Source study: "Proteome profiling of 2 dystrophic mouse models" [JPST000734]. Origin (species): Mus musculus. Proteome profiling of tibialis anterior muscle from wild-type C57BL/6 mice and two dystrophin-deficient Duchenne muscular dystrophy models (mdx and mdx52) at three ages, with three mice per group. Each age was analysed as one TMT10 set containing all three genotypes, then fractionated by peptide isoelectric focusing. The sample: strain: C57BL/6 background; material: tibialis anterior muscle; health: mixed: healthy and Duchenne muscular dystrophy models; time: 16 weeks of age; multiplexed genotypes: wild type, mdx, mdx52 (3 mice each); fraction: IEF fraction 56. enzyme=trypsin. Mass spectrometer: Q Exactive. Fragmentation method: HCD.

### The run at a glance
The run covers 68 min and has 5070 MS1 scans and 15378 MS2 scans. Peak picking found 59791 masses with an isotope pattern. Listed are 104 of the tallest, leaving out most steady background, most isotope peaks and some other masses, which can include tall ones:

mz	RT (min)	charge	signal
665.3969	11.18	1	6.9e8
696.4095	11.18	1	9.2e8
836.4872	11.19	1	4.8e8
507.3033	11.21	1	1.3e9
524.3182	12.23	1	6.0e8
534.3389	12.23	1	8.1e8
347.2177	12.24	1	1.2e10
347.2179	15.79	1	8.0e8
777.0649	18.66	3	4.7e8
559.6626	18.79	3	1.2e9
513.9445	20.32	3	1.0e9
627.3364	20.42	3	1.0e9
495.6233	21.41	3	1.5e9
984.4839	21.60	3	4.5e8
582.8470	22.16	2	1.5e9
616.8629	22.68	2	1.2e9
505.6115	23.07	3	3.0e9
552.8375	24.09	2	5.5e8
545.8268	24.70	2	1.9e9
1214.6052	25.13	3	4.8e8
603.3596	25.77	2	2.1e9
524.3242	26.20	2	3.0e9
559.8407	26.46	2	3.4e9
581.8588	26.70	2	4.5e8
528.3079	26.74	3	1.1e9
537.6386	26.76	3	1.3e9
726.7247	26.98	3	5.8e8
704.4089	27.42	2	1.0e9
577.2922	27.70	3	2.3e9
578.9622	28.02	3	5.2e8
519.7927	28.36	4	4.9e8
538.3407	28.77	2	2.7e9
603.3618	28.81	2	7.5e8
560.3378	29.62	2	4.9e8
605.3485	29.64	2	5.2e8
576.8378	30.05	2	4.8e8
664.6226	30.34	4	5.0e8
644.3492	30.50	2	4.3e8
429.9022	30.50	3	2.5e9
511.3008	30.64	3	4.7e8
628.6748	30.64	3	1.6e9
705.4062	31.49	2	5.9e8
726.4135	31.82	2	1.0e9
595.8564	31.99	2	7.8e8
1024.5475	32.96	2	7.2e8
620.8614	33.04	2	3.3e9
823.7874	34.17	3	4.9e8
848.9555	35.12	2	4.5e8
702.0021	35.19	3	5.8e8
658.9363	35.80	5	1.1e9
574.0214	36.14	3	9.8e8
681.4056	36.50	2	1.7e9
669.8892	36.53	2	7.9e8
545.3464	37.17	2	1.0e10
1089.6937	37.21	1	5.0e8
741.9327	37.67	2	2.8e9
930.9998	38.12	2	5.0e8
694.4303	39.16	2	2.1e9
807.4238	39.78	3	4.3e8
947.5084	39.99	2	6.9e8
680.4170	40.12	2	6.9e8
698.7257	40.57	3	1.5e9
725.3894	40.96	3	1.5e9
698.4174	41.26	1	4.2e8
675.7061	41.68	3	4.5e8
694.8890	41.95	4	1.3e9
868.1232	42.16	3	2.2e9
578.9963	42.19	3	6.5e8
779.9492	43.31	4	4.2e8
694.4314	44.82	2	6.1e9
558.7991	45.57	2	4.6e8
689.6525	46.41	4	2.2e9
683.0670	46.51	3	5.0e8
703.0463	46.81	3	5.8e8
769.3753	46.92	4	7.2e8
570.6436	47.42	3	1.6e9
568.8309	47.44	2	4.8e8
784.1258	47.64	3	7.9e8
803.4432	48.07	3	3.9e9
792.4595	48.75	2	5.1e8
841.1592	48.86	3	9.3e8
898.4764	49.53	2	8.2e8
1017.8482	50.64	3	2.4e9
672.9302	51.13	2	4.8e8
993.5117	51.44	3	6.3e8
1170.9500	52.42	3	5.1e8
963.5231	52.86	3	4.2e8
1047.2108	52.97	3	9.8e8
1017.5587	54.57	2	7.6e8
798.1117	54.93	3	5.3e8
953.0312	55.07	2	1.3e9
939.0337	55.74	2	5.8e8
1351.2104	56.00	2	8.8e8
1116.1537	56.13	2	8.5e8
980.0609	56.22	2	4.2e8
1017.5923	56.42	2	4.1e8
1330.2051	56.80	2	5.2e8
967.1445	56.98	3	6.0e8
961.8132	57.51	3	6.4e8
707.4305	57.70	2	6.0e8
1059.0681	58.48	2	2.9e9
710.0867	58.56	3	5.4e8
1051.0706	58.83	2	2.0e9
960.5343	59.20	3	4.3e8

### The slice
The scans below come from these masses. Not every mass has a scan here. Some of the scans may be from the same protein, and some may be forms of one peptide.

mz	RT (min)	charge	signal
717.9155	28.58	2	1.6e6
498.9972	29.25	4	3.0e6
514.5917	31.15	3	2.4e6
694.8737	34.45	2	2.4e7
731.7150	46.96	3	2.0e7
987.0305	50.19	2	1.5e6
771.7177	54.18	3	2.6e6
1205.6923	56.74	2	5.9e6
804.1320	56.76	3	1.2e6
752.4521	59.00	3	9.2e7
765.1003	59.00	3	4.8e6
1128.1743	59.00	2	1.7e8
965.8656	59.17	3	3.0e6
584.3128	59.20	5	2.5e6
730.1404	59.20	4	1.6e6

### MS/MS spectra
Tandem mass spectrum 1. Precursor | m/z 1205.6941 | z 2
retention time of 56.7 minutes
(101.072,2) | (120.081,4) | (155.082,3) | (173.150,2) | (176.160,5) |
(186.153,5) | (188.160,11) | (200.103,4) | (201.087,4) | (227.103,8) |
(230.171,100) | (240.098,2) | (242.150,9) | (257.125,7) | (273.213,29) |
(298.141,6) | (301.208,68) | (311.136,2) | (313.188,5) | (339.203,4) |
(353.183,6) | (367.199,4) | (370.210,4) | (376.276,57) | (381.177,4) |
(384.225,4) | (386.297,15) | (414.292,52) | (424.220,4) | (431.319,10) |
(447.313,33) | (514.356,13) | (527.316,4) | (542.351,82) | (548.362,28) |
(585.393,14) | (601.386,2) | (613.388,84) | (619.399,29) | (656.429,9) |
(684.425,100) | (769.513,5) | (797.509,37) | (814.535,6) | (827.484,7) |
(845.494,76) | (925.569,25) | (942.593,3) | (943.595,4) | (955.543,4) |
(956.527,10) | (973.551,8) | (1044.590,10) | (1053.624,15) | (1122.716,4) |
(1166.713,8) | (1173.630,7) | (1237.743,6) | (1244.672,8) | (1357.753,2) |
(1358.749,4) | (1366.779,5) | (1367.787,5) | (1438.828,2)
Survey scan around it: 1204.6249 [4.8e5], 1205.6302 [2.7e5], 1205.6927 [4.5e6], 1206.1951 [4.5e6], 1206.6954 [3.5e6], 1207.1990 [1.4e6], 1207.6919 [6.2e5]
Best candidate: (tmt)-ALQAAIQQLAEAQPEATAK(tmt)
P(correct): 99%
Source protein: Stalled ribosome sensor GCN1 (Gcn1, E9PVA8)
Peak identities: Imm-Q (101.07) | int(QA) (200.10) | int(AE) (201.09) | int(PE) (227.10) | cleaved tag (230.17) | int(LQ) (242.15) | int(QQ) (257.13) | a1 (273.21) | int(PEA) (298.14) | b1 (301.21) | int(LQA) (313.19) | int(IQQ) (370.21) | y1 (376.28) | int(LQAA) (384.23) | a2 (386.30) | b2 (414.29) | y2 (447.31) | a3 (514.36) | b3 (542.35) | y3 (548.36) | a4 (585.39) | y4-H2O (601.39) | b4 (613.39) | y4 (619.40) | a5 (656.43) | b5 (684.43) | a6 (769.51) | b6 (797.51) | y6-H2O (827.48) | y6 (845.49) | b7 (925.57) | y7-H2O (955.54) | y7-NH3 (956.53) | y7 (973.55) | y8 (1044.59) | b8 (1053.62) | b9 (1166.71) | y9 (1173.63) | b10 (1237.74) | y10 (1244.67) | y11 (1357.75) | b11 (1366.78) | b11 isotope (1367.79)

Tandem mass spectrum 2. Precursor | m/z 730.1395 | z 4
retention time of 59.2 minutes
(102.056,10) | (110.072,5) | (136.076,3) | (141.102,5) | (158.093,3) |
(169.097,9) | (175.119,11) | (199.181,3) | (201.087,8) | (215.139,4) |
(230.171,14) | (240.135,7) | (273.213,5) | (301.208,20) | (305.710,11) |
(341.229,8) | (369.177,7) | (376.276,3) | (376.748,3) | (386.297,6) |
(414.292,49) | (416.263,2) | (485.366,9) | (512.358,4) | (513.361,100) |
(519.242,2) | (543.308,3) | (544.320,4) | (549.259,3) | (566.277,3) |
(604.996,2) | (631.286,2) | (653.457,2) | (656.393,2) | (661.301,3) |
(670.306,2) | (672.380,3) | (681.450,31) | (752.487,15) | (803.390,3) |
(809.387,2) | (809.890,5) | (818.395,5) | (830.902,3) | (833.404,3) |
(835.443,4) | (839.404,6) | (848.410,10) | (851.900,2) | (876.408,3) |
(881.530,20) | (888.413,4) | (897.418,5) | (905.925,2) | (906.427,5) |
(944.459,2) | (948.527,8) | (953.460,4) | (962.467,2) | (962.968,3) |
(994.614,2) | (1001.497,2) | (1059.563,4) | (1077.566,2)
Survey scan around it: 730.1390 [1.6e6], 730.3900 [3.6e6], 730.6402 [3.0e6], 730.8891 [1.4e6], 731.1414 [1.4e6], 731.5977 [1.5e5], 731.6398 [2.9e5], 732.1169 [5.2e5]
Best candidate: (tmt)-ALVPAAELLDSGVISHELYQQLQR + a calcium ion in place of two protons (+37.947 Da) (site open)
P(correct): 90%
Source protein: Plectin (Plec, Q9QXS1)
Peak identities: Imm-E (102.06) | Imm-H (110.07) | Imm-Y (136.08) | int(PA-CO) (141.10) | y1-NH3 (158.09) | int(PA) (169.10) | y1 (175.12) | int(AE) (201.09) | cleaved tag (230.17) | int(PAA) (240.14) | a1 (273.21) | b1 (301.21) | int(PAAE) (369.18) | a2 (386.30) | b2 (414.29) | y3 (416.26) | a3 (485.37) | b3 (513.36) | y4 (544.32) | y8-H2O 2+ (549.26) | a5 (653.46) | y10-H2O 2+ (661.30) | y10 2+ (670.31) | y5 (672.38) | b5 (681.45) | b6 (752.49) | y6 (835.44) | y14-H2O 2+ (839.40) | y14 2+ (848.41) | b7 (881.53) | y15-NH3 2+ (897.42) | y15 2+ (905.93) | y15 2+ isotope (906.43) | y7 (948.53) | y16-H2O 2+ (953.46) | y16 2+ (962.47) | y16 2+ isotope (962.97) | b8 (994.61)

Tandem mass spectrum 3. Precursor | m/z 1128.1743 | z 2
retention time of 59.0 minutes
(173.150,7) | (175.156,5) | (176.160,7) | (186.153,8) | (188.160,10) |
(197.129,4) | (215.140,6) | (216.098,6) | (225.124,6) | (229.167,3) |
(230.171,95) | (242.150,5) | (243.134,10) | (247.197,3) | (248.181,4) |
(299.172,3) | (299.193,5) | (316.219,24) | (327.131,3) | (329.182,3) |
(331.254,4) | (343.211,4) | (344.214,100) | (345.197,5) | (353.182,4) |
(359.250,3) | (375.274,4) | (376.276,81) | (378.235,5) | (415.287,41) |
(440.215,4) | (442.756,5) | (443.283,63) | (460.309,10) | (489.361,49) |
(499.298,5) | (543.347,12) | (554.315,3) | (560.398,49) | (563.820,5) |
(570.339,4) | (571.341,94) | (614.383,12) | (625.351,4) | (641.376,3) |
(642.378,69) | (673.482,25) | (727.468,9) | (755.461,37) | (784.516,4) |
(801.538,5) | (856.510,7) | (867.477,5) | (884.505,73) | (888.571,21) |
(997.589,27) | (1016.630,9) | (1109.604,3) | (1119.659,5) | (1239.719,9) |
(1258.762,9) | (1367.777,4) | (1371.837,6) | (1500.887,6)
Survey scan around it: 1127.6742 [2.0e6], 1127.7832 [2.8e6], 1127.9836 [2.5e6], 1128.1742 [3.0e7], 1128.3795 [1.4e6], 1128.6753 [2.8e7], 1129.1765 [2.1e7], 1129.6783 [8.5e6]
Best candidate: (tmt)-NVQALEIELQSQLALK(tmt)
P(correct): 99%
Source protein: Keratin, type I cytoskeletal 10 (KRT10, P13645, Homo sapiens) (or a close relative), a common contaminant
Peak identities: int(LE-CO) (215.14) | int(QS) (216.10) | int(LE-H2O) (225.12) | cleaved tag (230.17) | int(LQ) (242.15) | int(LE) (243.13) | int(VQA) (299.17) | a1 (316.22) | int(LQS) (329.18) | b1 (344.21) | y1-NH3 (359.25) | y1 (376.28) | a2 (415.29) | b2 (443.28) | y2 (489.36) | a3 (543.35) | b3-NH3 (554.32) | y3 (560.40) | b3 (571.34) | a4 (614.38) | b4-NH3 (625.35) | b4 (642.38) | y4 (673.48) | a5 (727.47) | b5 (755.46) | y5-NH3 (784.52) | y5 (801.54) | a6 (856.51) | b6-NH3 (867.48) | b6 (884.51) | y6 (888.57) | b7 (997.59) | y7 (1016.63) | b8-NH3 (1109.60) | precursor-NH3 2+ (1119.66) | b9 (1239.72) | y9 (1258.76) | b10 (1367.78) | y10 (1371.84) | y11 (1500.89)

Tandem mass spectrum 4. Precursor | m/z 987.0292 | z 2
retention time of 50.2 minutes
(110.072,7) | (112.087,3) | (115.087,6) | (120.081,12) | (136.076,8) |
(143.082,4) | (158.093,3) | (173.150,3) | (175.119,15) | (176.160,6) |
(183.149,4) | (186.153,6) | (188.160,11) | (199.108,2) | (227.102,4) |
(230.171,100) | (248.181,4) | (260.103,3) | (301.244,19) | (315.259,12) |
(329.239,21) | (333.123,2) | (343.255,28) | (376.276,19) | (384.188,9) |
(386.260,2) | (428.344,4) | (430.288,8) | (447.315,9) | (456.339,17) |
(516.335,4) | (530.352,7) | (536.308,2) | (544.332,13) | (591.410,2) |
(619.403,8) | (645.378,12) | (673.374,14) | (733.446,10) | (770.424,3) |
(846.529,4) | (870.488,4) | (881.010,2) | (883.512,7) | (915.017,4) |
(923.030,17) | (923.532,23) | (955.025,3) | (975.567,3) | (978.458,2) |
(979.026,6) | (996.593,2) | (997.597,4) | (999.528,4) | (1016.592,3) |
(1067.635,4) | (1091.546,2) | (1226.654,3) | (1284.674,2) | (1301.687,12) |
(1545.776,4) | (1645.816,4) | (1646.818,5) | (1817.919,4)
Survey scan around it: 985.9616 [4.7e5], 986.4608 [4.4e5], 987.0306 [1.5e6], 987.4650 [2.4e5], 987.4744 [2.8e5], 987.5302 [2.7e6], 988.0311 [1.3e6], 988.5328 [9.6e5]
Best candidate: (tmt)-LLYNLEM(ox)EQM(ox)AK(tmt)
P(correct): 99%
Source protein: Brefeldin A-inhibited guanine nucleotide-exchange protein 1 (Arfgef1, G3X9K3)
Peak identities: Imm-Y (136.08) | cleaved tag (230.17) | a1 (315.26) | b1 (343.26) | y1 (376.28) | a2 (428.34) | y2-NH3 (430.29) | y2 (447.32) | b2 (456.34) | y3-CH4SO (530.35) | a3 (591.41) | b3 (619.40) | b4 (733.45) | b5 (846.53) | precursor-CH4SO 2+ (955.03) | b6 (975.57)

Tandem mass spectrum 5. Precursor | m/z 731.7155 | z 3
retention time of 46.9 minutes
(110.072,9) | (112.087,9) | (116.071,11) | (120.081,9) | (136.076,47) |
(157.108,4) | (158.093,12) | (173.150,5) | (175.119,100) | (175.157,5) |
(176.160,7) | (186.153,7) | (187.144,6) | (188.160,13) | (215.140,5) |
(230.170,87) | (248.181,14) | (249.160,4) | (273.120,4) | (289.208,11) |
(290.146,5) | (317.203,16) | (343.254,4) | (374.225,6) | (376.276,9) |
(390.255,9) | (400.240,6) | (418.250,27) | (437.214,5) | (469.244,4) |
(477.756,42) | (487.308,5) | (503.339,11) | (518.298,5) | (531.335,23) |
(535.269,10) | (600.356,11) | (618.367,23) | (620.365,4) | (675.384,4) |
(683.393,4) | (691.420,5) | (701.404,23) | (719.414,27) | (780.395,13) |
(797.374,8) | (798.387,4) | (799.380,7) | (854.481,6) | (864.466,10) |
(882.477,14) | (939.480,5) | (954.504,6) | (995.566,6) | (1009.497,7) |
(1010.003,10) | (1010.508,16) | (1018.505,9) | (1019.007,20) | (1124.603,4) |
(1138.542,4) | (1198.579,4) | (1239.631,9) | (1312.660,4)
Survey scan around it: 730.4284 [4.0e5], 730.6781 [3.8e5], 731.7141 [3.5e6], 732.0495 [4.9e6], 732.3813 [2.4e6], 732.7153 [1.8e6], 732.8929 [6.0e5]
Best candidate: (tmt)-STLSTYLEDC(cam)K(tmt)FDR
P(correct): 99%
Source protein: COMM domain-containing protein 3 (Commd3, Q63829)
Peak identities: Imm-R-NH3 (112.09) | Imm-F (120.08) | Imm-Y (136.08) | y1-H2O (157.11) | y1-NH3 (158.09) | y1 (175.12) | int(TL-CO) (187.14) | int(TL) (215.14) | cleaved tag (230.17) | y2-NH3 (273.12) | a1 (289.21) | y2 (290.15) | b1 (317.20) | a2 (390.26) | b2-H2O (400.24) | b2 (418.25) | y3 (437.21) | y5-NH3 2+ (469.24) | y5 2+ (477.76) | a3 (503.34) | int(C(cam)K(tmt)) (518.30) | b3 (531.34) | y6 2+ (535.27) | b4-H2O (600.36) | b4 (618.37) | int(K(tmt)FD) (620.37) | a5 (691.42) | b5-H2O (701.40) | b5 (719.41) | int(DC(cam)K(tmt)F) (780.40) | a6 (854.48) | b6-H2O (864.47) | b6 (882.48) | y5 (954.50) | b7 (995.57) | b13 2+ (1010.00) | b13 2+ isotope (1010.51) | b8 (1124.60) | y7 (1198.58) | b9 (1239.63)

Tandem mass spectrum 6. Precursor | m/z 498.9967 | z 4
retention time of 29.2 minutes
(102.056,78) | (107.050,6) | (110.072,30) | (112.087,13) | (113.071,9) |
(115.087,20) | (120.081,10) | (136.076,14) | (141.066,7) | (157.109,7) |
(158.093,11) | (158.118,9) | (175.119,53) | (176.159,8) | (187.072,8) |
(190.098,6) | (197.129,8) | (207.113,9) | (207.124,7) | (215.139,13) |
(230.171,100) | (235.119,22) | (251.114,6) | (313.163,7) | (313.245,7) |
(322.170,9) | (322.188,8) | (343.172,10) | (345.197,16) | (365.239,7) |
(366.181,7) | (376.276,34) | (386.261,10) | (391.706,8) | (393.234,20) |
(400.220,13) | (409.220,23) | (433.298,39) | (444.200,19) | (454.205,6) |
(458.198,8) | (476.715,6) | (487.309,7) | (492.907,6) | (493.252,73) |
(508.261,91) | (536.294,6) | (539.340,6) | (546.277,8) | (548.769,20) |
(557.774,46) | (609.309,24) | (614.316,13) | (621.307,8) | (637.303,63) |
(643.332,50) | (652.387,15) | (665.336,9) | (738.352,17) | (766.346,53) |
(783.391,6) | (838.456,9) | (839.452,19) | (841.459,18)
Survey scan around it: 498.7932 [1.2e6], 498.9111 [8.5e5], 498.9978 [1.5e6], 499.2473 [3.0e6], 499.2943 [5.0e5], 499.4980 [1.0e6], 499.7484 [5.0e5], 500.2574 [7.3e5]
Best candidate: (tmt)-YDEELEGERPHSFR
P(correct): 99%
Source protein: U4/U6.U5 tri-snRNP-associated protein 1 (Sart1, Q9Z315)
Peak identities: Imm-E (102.06) | Imm-H (110.07) | Imm-R-NH3 (112.09) | Imm-F (120.08) | Imm-Y (136.08) | y1-H2O (157.11) | y1-NH3 (158.09) | y1 (175.12) | int(EG) (187.07) | int(PH-CO) (207.12) | cleaved tag (230.17) | int(PH) (235.12) | y5-H2O 2+ (313.16) | y5 2+ (322.17) | y2 (322.19) | int(GER) (343.17) | a1 (365.24) | y6-NH3 2+ (391.71) | b1 (393.23) | y6 2+ (400.22) | y3 (409.22) | y8 2+ (493.25) | b2 (508.26) | y4 (546.28) | y9-H2O 2+ (548.77) | y9 2+ (557.77) | a3 (609.31) | y10 2+ (614.32) | b3 (637.30) | y5 (643.33) | a4 (738.35) | b4 (766.35)

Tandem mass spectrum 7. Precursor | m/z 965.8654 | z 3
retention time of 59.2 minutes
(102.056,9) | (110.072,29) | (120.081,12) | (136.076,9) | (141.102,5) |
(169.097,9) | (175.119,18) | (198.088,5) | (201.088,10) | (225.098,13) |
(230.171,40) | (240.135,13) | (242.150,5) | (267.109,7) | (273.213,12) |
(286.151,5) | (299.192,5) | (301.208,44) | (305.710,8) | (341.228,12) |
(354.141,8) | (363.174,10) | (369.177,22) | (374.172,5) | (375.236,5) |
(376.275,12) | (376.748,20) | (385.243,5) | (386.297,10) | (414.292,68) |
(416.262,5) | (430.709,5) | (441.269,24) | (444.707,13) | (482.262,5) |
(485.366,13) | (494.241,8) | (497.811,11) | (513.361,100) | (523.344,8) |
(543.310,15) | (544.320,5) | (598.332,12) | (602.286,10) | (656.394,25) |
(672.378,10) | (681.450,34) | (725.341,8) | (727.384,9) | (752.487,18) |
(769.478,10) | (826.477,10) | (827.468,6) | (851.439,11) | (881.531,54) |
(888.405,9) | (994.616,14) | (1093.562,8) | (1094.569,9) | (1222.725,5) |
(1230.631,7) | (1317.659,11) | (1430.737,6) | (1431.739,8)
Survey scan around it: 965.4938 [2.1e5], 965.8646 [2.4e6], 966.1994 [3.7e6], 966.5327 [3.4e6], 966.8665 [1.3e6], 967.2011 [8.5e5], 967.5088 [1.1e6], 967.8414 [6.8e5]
Best candidate: not identified

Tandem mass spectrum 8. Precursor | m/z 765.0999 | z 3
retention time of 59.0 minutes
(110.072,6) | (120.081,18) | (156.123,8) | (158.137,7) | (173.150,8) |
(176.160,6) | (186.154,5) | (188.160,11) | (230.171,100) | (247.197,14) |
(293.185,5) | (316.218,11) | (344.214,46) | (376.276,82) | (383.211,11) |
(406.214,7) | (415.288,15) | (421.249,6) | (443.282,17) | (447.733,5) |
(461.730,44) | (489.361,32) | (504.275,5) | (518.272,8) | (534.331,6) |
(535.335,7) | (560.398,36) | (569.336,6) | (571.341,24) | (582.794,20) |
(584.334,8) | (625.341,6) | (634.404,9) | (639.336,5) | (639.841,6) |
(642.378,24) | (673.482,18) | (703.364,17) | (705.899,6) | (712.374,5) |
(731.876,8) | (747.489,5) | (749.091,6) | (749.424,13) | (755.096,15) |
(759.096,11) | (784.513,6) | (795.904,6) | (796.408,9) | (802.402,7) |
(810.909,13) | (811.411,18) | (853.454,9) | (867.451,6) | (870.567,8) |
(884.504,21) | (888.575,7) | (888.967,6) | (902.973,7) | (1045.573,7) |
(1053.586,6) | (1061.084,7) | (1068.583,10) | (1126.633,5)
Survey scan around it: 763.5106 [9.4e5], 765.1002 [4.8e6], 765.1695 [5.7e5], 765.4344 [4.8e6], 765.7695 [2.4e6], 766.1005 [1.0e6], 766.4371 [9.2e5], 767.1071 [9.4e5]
Best candidate: none found

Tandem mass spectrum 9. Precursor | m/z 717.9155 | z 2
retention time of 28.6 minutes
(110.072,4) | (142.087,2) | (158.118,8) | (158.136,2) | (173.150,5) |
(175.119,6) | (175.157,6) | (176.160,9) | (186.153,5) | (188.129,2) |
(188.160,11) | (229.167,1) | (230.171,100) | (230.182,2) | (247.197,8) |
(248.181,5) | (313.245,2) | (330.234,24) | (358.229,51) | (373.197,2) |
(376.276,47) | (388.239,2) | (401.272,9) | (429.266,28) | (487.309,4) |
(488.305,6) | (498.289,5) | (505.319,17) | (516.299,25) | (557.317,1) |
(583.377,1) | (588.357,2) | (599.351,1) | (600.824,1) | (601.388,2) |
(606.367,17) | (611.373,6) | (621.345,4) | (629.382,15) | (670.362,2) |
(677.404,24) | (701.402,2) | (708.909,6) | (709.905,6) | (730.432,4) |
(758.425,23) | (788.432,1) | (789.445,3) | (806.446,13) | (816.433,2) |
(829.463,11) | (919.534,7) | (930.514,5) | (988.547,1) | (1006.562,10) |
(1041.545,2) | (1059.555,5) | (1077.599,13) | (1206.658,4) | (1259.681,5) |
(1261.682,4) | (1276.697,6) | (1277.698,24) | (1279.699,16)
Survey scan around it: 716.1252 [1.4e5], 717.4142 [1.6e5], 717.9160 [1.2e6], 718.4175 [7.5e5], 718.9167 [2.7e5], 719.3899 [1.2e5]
Best candidate: (tmt)-QASLEATEK(tmt)
P(correct): 99%
Source protein: Golgb1 protein (Golgb1, B2RWW2)
Peak identities: cleaved tag (230.17) | a1 (330.23) | b1 (358.23) | y1 (376.28) | a2 (401.27) | b2 (429.27) | y2-H2O (487.31) | a3 (488.31) | b3-H2O (498.29) | y2 (505.32) | b3 (516.30) | y3-H2O (588.36) | a4 (601.39) | y3 (606.37) | b4-H2O (611.37) | b4 (629.38) | y4 (677.40) | precursor-H2O 2+ (708.91) | a5 (730.43) | b5 (758.43) | y5-H2O (788.43) | y5 (806.45) | b6 (829.46) | y6 (919.53) | b7 (930.51) | y7-H2O (988.55) | y7 (1006.56) | b8-H2O (1041.55) | b8 (1059.56) | y8 (1077.60)

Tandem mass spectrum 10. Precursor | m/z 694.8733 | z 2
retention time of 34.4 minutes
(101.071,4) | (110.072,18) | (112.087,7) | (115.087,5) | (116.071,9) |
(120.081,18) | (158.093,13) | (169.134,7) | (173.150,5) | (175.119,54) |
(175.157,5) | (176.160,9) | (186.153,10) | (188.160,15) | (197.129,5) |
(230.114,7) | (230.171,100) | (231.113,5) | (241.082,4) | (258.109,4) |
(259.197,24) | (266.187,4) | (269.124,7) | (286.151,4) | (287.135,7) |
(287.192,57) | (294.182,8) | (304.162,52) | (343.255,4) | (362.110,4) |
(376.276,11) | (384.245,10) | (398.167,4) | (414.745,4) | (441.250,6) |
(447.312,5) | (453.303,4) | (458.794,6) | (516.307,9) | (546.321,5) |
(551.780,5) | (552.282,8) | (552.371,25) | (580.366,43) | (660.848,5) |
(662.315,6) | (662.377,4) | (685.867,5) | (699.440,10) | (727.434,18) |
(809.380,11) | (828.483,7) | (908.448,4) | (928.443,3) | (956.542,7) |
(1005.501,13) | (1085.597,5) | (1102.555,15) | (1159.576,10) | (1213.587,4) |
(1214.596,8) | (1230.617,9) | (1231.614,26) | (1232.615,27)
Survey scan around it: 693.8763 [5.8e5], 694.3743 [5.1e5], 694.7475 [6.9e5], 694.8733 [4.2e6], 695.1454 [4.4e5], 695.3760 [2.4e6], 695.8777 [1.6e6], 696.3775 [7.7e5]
Best candidate: (tmt)-GPPVFTQEER
P(correct): 99%
Source protein: Ethanolamine-phosphate cytidylyltransferase (Pcyt2, Q922E4)
Peak identities: Imm-Q (101.07) | Imm-R-NH3 (112.09) | Imm-F (120.08) | y1-NH3 (158.09) | int(PV-CO) (169.13) | y1 (175.12) | int(PV) (197.13) | int(TQ) (230.11) | cleaved tag (230.17) | int(QE) (258.11) | a1 (259.20) | y2-H2O (286.15) | y2-NH3 (287.14) | b1 (287.19) | int(PPV) (294.18) | y2 (304.16) | b2 (384.25) | int(PPVF) (441.25) | a3 (453.30) | y9 2+ (551.78) | a4 (552.37) | b4 (580.37) | y5 (662.32) | precursor-H2O 2+ (685.87) | a5 (699.44) | b5 (727.43) | y6 (809.38) | b6 (828.48) | y7 (908.45) | b7 (956.54) | y8 (1005.50) | y9 (1102.56)

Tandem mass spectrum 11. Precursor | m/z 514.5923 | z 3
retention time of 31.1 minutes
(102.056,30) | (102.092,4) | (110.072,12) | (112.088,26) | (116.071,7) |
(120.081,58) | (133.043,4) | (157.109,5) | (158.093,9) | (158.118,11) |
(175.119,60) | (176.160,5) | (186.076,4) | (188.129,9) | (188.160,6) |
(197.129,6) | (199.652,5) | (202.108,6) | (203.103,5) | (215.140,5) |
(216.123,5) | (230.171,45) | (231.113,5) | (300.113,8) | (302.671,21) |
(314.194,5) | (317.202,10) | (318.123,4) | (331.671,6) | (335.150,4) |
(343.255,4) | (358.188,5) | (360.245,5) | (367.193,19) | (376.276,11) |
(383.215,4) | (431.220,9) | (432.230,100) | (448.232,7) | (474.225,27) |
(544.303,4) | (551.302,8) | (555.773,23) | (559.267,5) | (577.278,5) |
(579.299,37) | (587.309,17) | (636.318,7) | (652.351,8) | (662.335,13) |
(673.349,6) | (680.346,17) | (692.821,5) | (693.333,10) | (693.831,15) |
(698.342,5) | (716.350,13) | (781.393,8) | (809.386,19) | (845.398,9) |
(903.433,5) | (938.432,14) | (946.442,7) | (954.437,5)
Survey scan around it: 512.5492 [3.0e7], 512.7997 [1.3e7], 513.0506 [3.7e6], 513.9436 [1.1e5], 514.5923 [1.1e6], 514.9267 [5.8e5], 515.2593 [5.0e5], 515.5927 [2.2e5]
Best candidate: (tmt)-SDFTEEIC(cam)RR
P(correct): 99%
Source protein: Isocitrate dehydrogenase [NAD] subunit alpha, mitochondrial (Idh3a, Q9D6R2)
Peak identities: Imm-E (102.06) | Imm-R-NH3 (112.09) | Imm-F (120.08) | Imm-C(cam) (133.04) | y1-H2O (157.11) | y1-NH3 (158.09) | y1 (175.12) | cleaved tag (230.17) | y4 2+ (302.67) | y2-NH3 (314.19) | b1 (317.20) | y5-H2O 2+ (358.19) | y5 2+ (367.19) | b2 (432.23) | y3-NH3 (474.23) | a3 (551.30) | y8 2+ (555.77) | int(EIC(cam)R) (559.27) | b3 (579.30) | y4-NH3 (587.31) | a4 (652.35) | b4-H2O (662.34) | b4 (680.35) | y5-NH3 (716.35) | a5 (781.39) | b5 (809.39) | y6-NH3 (845.40) | b6 (938.43) | y7-NH3 (946.44)

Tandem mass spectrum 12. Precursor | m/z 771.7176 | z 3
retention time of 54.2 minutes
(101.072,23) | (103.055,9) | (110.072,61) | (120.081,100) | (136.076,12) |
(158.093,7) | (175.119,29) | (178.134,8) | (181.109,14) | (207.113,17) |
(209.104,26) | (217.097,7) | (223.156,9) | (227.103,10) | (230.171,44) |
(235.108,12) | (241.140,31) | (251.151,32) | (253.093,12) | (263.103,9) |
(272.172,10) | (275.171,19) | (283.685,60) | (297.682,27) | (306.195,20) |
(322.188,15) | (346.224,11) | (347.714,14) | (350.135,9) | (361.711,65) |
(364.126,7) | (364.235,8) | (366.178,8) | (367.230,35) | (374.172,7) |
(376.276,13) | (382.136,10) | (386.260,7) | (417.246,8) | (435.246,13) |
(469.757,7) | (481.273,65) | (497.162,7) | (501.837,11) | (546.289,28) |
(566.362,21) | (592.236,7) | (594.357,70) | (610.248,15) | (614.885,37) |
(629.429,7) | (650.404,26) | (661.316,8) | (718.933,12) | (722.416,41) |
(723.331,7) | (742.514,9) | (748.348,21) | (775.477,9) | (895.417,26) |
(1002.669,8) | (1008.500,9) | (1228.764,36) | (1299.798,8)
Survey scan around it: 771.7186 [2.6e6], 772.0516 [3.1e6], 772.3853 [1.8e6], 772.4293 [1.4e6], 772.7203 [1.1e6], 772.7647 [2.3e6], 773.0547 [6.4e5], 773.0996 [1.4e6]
Best candidate: (tmt)-HNIQFSSFDIFSDEE(me)VR
P(correct): 80%
Other possibilities: (tmt)-HNIQFSSFDIFSDE(me)EVR (prob. 5%)
Positional isomers that this scan does not fully resolve.
Source protein: Glutaredoxin-3 (Glrx3, Q9CQM9)
Peak identities for the first candidate: Imm-Q (101.07) | Imm-H (110.07) | Imm-F (120.08) | y1-NH3 (158.09) | y1 (175.12) | int(FS-CO) (207.11) | int(FS-H2O) (217.10) | cleaved tag (230.17) | int(FS) (235.11) | b2 2+ (241.14) | int(FD) (263.10) | b3 2+ (297.68) | int(SFD) (350.14) | b4 2+ (361.71) | b1 (367.23) | y3 (417.25) | b5 2+ (435.25) | b6-H2O 2+ (469.76) | b2 (481.27) | y4 (546.29) | a3 (566.36) | b3 (594.36) | y5 (661.32) | b4 (722.42) | y6 (748.35) | y7 (895.42) | y8 (1008.50)

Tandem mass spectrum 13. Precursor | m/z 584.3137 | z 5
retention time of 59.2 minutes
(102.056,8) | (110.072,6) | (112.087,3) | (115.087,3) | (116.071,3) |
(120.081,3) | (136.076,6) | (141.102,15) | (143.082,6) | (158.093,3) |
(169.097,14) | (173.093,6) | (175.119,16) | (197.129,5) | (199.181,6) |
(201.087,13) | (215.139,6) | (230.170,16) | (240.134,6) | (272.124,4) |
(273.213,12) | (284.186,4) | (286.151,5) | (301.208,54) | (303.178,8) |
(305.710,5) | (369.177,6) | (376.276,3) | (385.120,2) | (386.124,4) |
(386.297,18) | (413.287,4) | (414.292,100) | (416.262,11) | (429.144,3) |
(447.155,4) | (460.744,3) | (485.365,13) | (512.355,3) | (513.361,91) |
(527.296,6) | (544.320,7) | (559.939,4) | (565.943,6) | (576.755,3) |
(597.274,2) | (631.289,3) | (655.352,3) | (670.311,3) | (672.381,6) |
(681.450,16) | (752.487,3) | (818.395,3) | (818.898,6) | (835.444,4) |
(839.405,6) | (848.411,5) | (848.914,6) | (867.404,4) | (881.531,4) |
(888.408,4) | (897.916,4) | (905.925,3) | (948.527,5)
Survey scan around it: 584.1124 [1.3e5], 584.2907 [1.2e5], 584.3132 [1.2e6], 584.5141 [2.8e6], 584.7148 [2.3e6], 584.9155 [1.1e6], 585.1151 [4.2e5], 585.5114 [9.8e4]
The same neutral mass as scan 2, at another charge and at about the same time. Shared peaks include that scan's y3, y4, y5, y6, y7, y10 2+, y14 2+ and y15 2+.
Best candidate: (tmt)-ALVPAAELLDSGVISHELYQQLQR with a calcium ion in place of two protons (+37.947 Da) (unlocalised)
P(correct): 90%
Source protein: Plectin (Plec, Q9QXS1)
Peak identities: Imm-E (102.06) | Imm-H (110.07) | Imm-R-NH3 (112.09) | int(AA-CO) (115.09) | Imm-Y (136.08) | int(PA-CO) (141.10) | int(AA) (143.08) | y1-NH3 (158.09) | int(PA) (169.10) | int(AE-CO) (173.09) | y1 (175.12) | int(VP) (197.13) | int(AE) (201.09) | cleaved tag (230.17) | int(PAA) (240.13) | int(AAE) (272.12) | a1 (273.21) | y2-NH3 (286.15) | b1 (301.21) | y2 (303.18) | int(PAAE) (369.18) | a2 (386.30) | b2 (414.29) | y3 (416.26) | a3 (485.37) | b3 (513.36) | y4-NH3 (527.30) | y4 (544.32) | y14 3+ (565.94) | y5-NH3 (655.35) | y10 2+ (670.31) | y5 (672.38) | b5 (681.45) | b6 (752.49) | y6 (835.44) | y14-H2O 2+ (839.41) | y14 2+ (848.41) | y14 2+ isotope (848.91) | b7 (881.53) | y15 2+ (905.93) | y7 (948.53)

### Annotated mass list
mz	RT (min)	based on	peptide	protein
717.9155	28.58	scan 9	(tmt)-QASLEATEK(tmt)	Golgb1
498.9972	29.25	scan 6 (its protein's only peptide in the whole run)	(tmt)-YDEELEGERPHSFR	Sart1 (rests on one peptide)
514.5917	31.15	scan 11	(tmt)-SDFTEEIC(cam)RR	Idh3a
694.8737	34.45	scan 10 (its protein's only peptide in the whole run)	(tmt)-GPPVFTQEER	Pcyt2 (rests on one peptide)
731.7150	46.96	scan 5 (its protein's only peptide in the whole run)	(tmt)-STLSTYLEDC(cam)K(tmt)FDR	Commd3 (rests on one peptide)
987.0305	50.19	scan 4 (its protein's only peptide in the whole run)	(tmt)-LLYNLEM(ox)EQM(ox)AK(tmt)	Arfgef1 (rests on one peptide)
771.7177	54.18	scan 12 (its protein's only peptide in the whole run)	(tmt)-HNIQFSSFDIFSDEE(me)VR (site uncertain)	Glrx3 (rests on one peptide)
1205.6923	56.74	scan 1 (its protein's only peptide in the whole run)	(tmt)-ALQAAIQQLAEAQPEATAK(tmt)	Gcn1 (rests on one peptide)
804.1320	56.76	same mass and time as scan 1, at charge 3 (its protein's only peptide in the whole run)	(tmt)-ALQAAIQQLAEAQPEATAK(tmt)	Gcn1 (rests on one peptide)
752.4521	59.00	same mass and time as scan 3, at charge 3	(tmt)-NVQALEIELQSQLALK(tmt)	KRT10 of Homo sapiens (or a close relative), a contaminant
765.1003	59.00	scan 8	no label	-
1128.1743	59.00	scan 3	(tmt)-NVQALEIELQSQLALK(tmt)	KRT10 of Homo sapiens (or a close relative), a contaminant
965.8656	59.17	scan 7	no label	-
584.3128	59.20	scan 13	(tmt)-ALVPAAELLDSGVISHELYQQLQR, carrying a calcium ion in place of two protons (+37.947 Da) at an undetermined site	Plec
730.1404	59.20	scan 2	(tmt)-ALVPAAELLDSGVISHELYQQLQR and a calcium ion in place of two protons (+37.947 Da), position not fixed by the fragments	Plec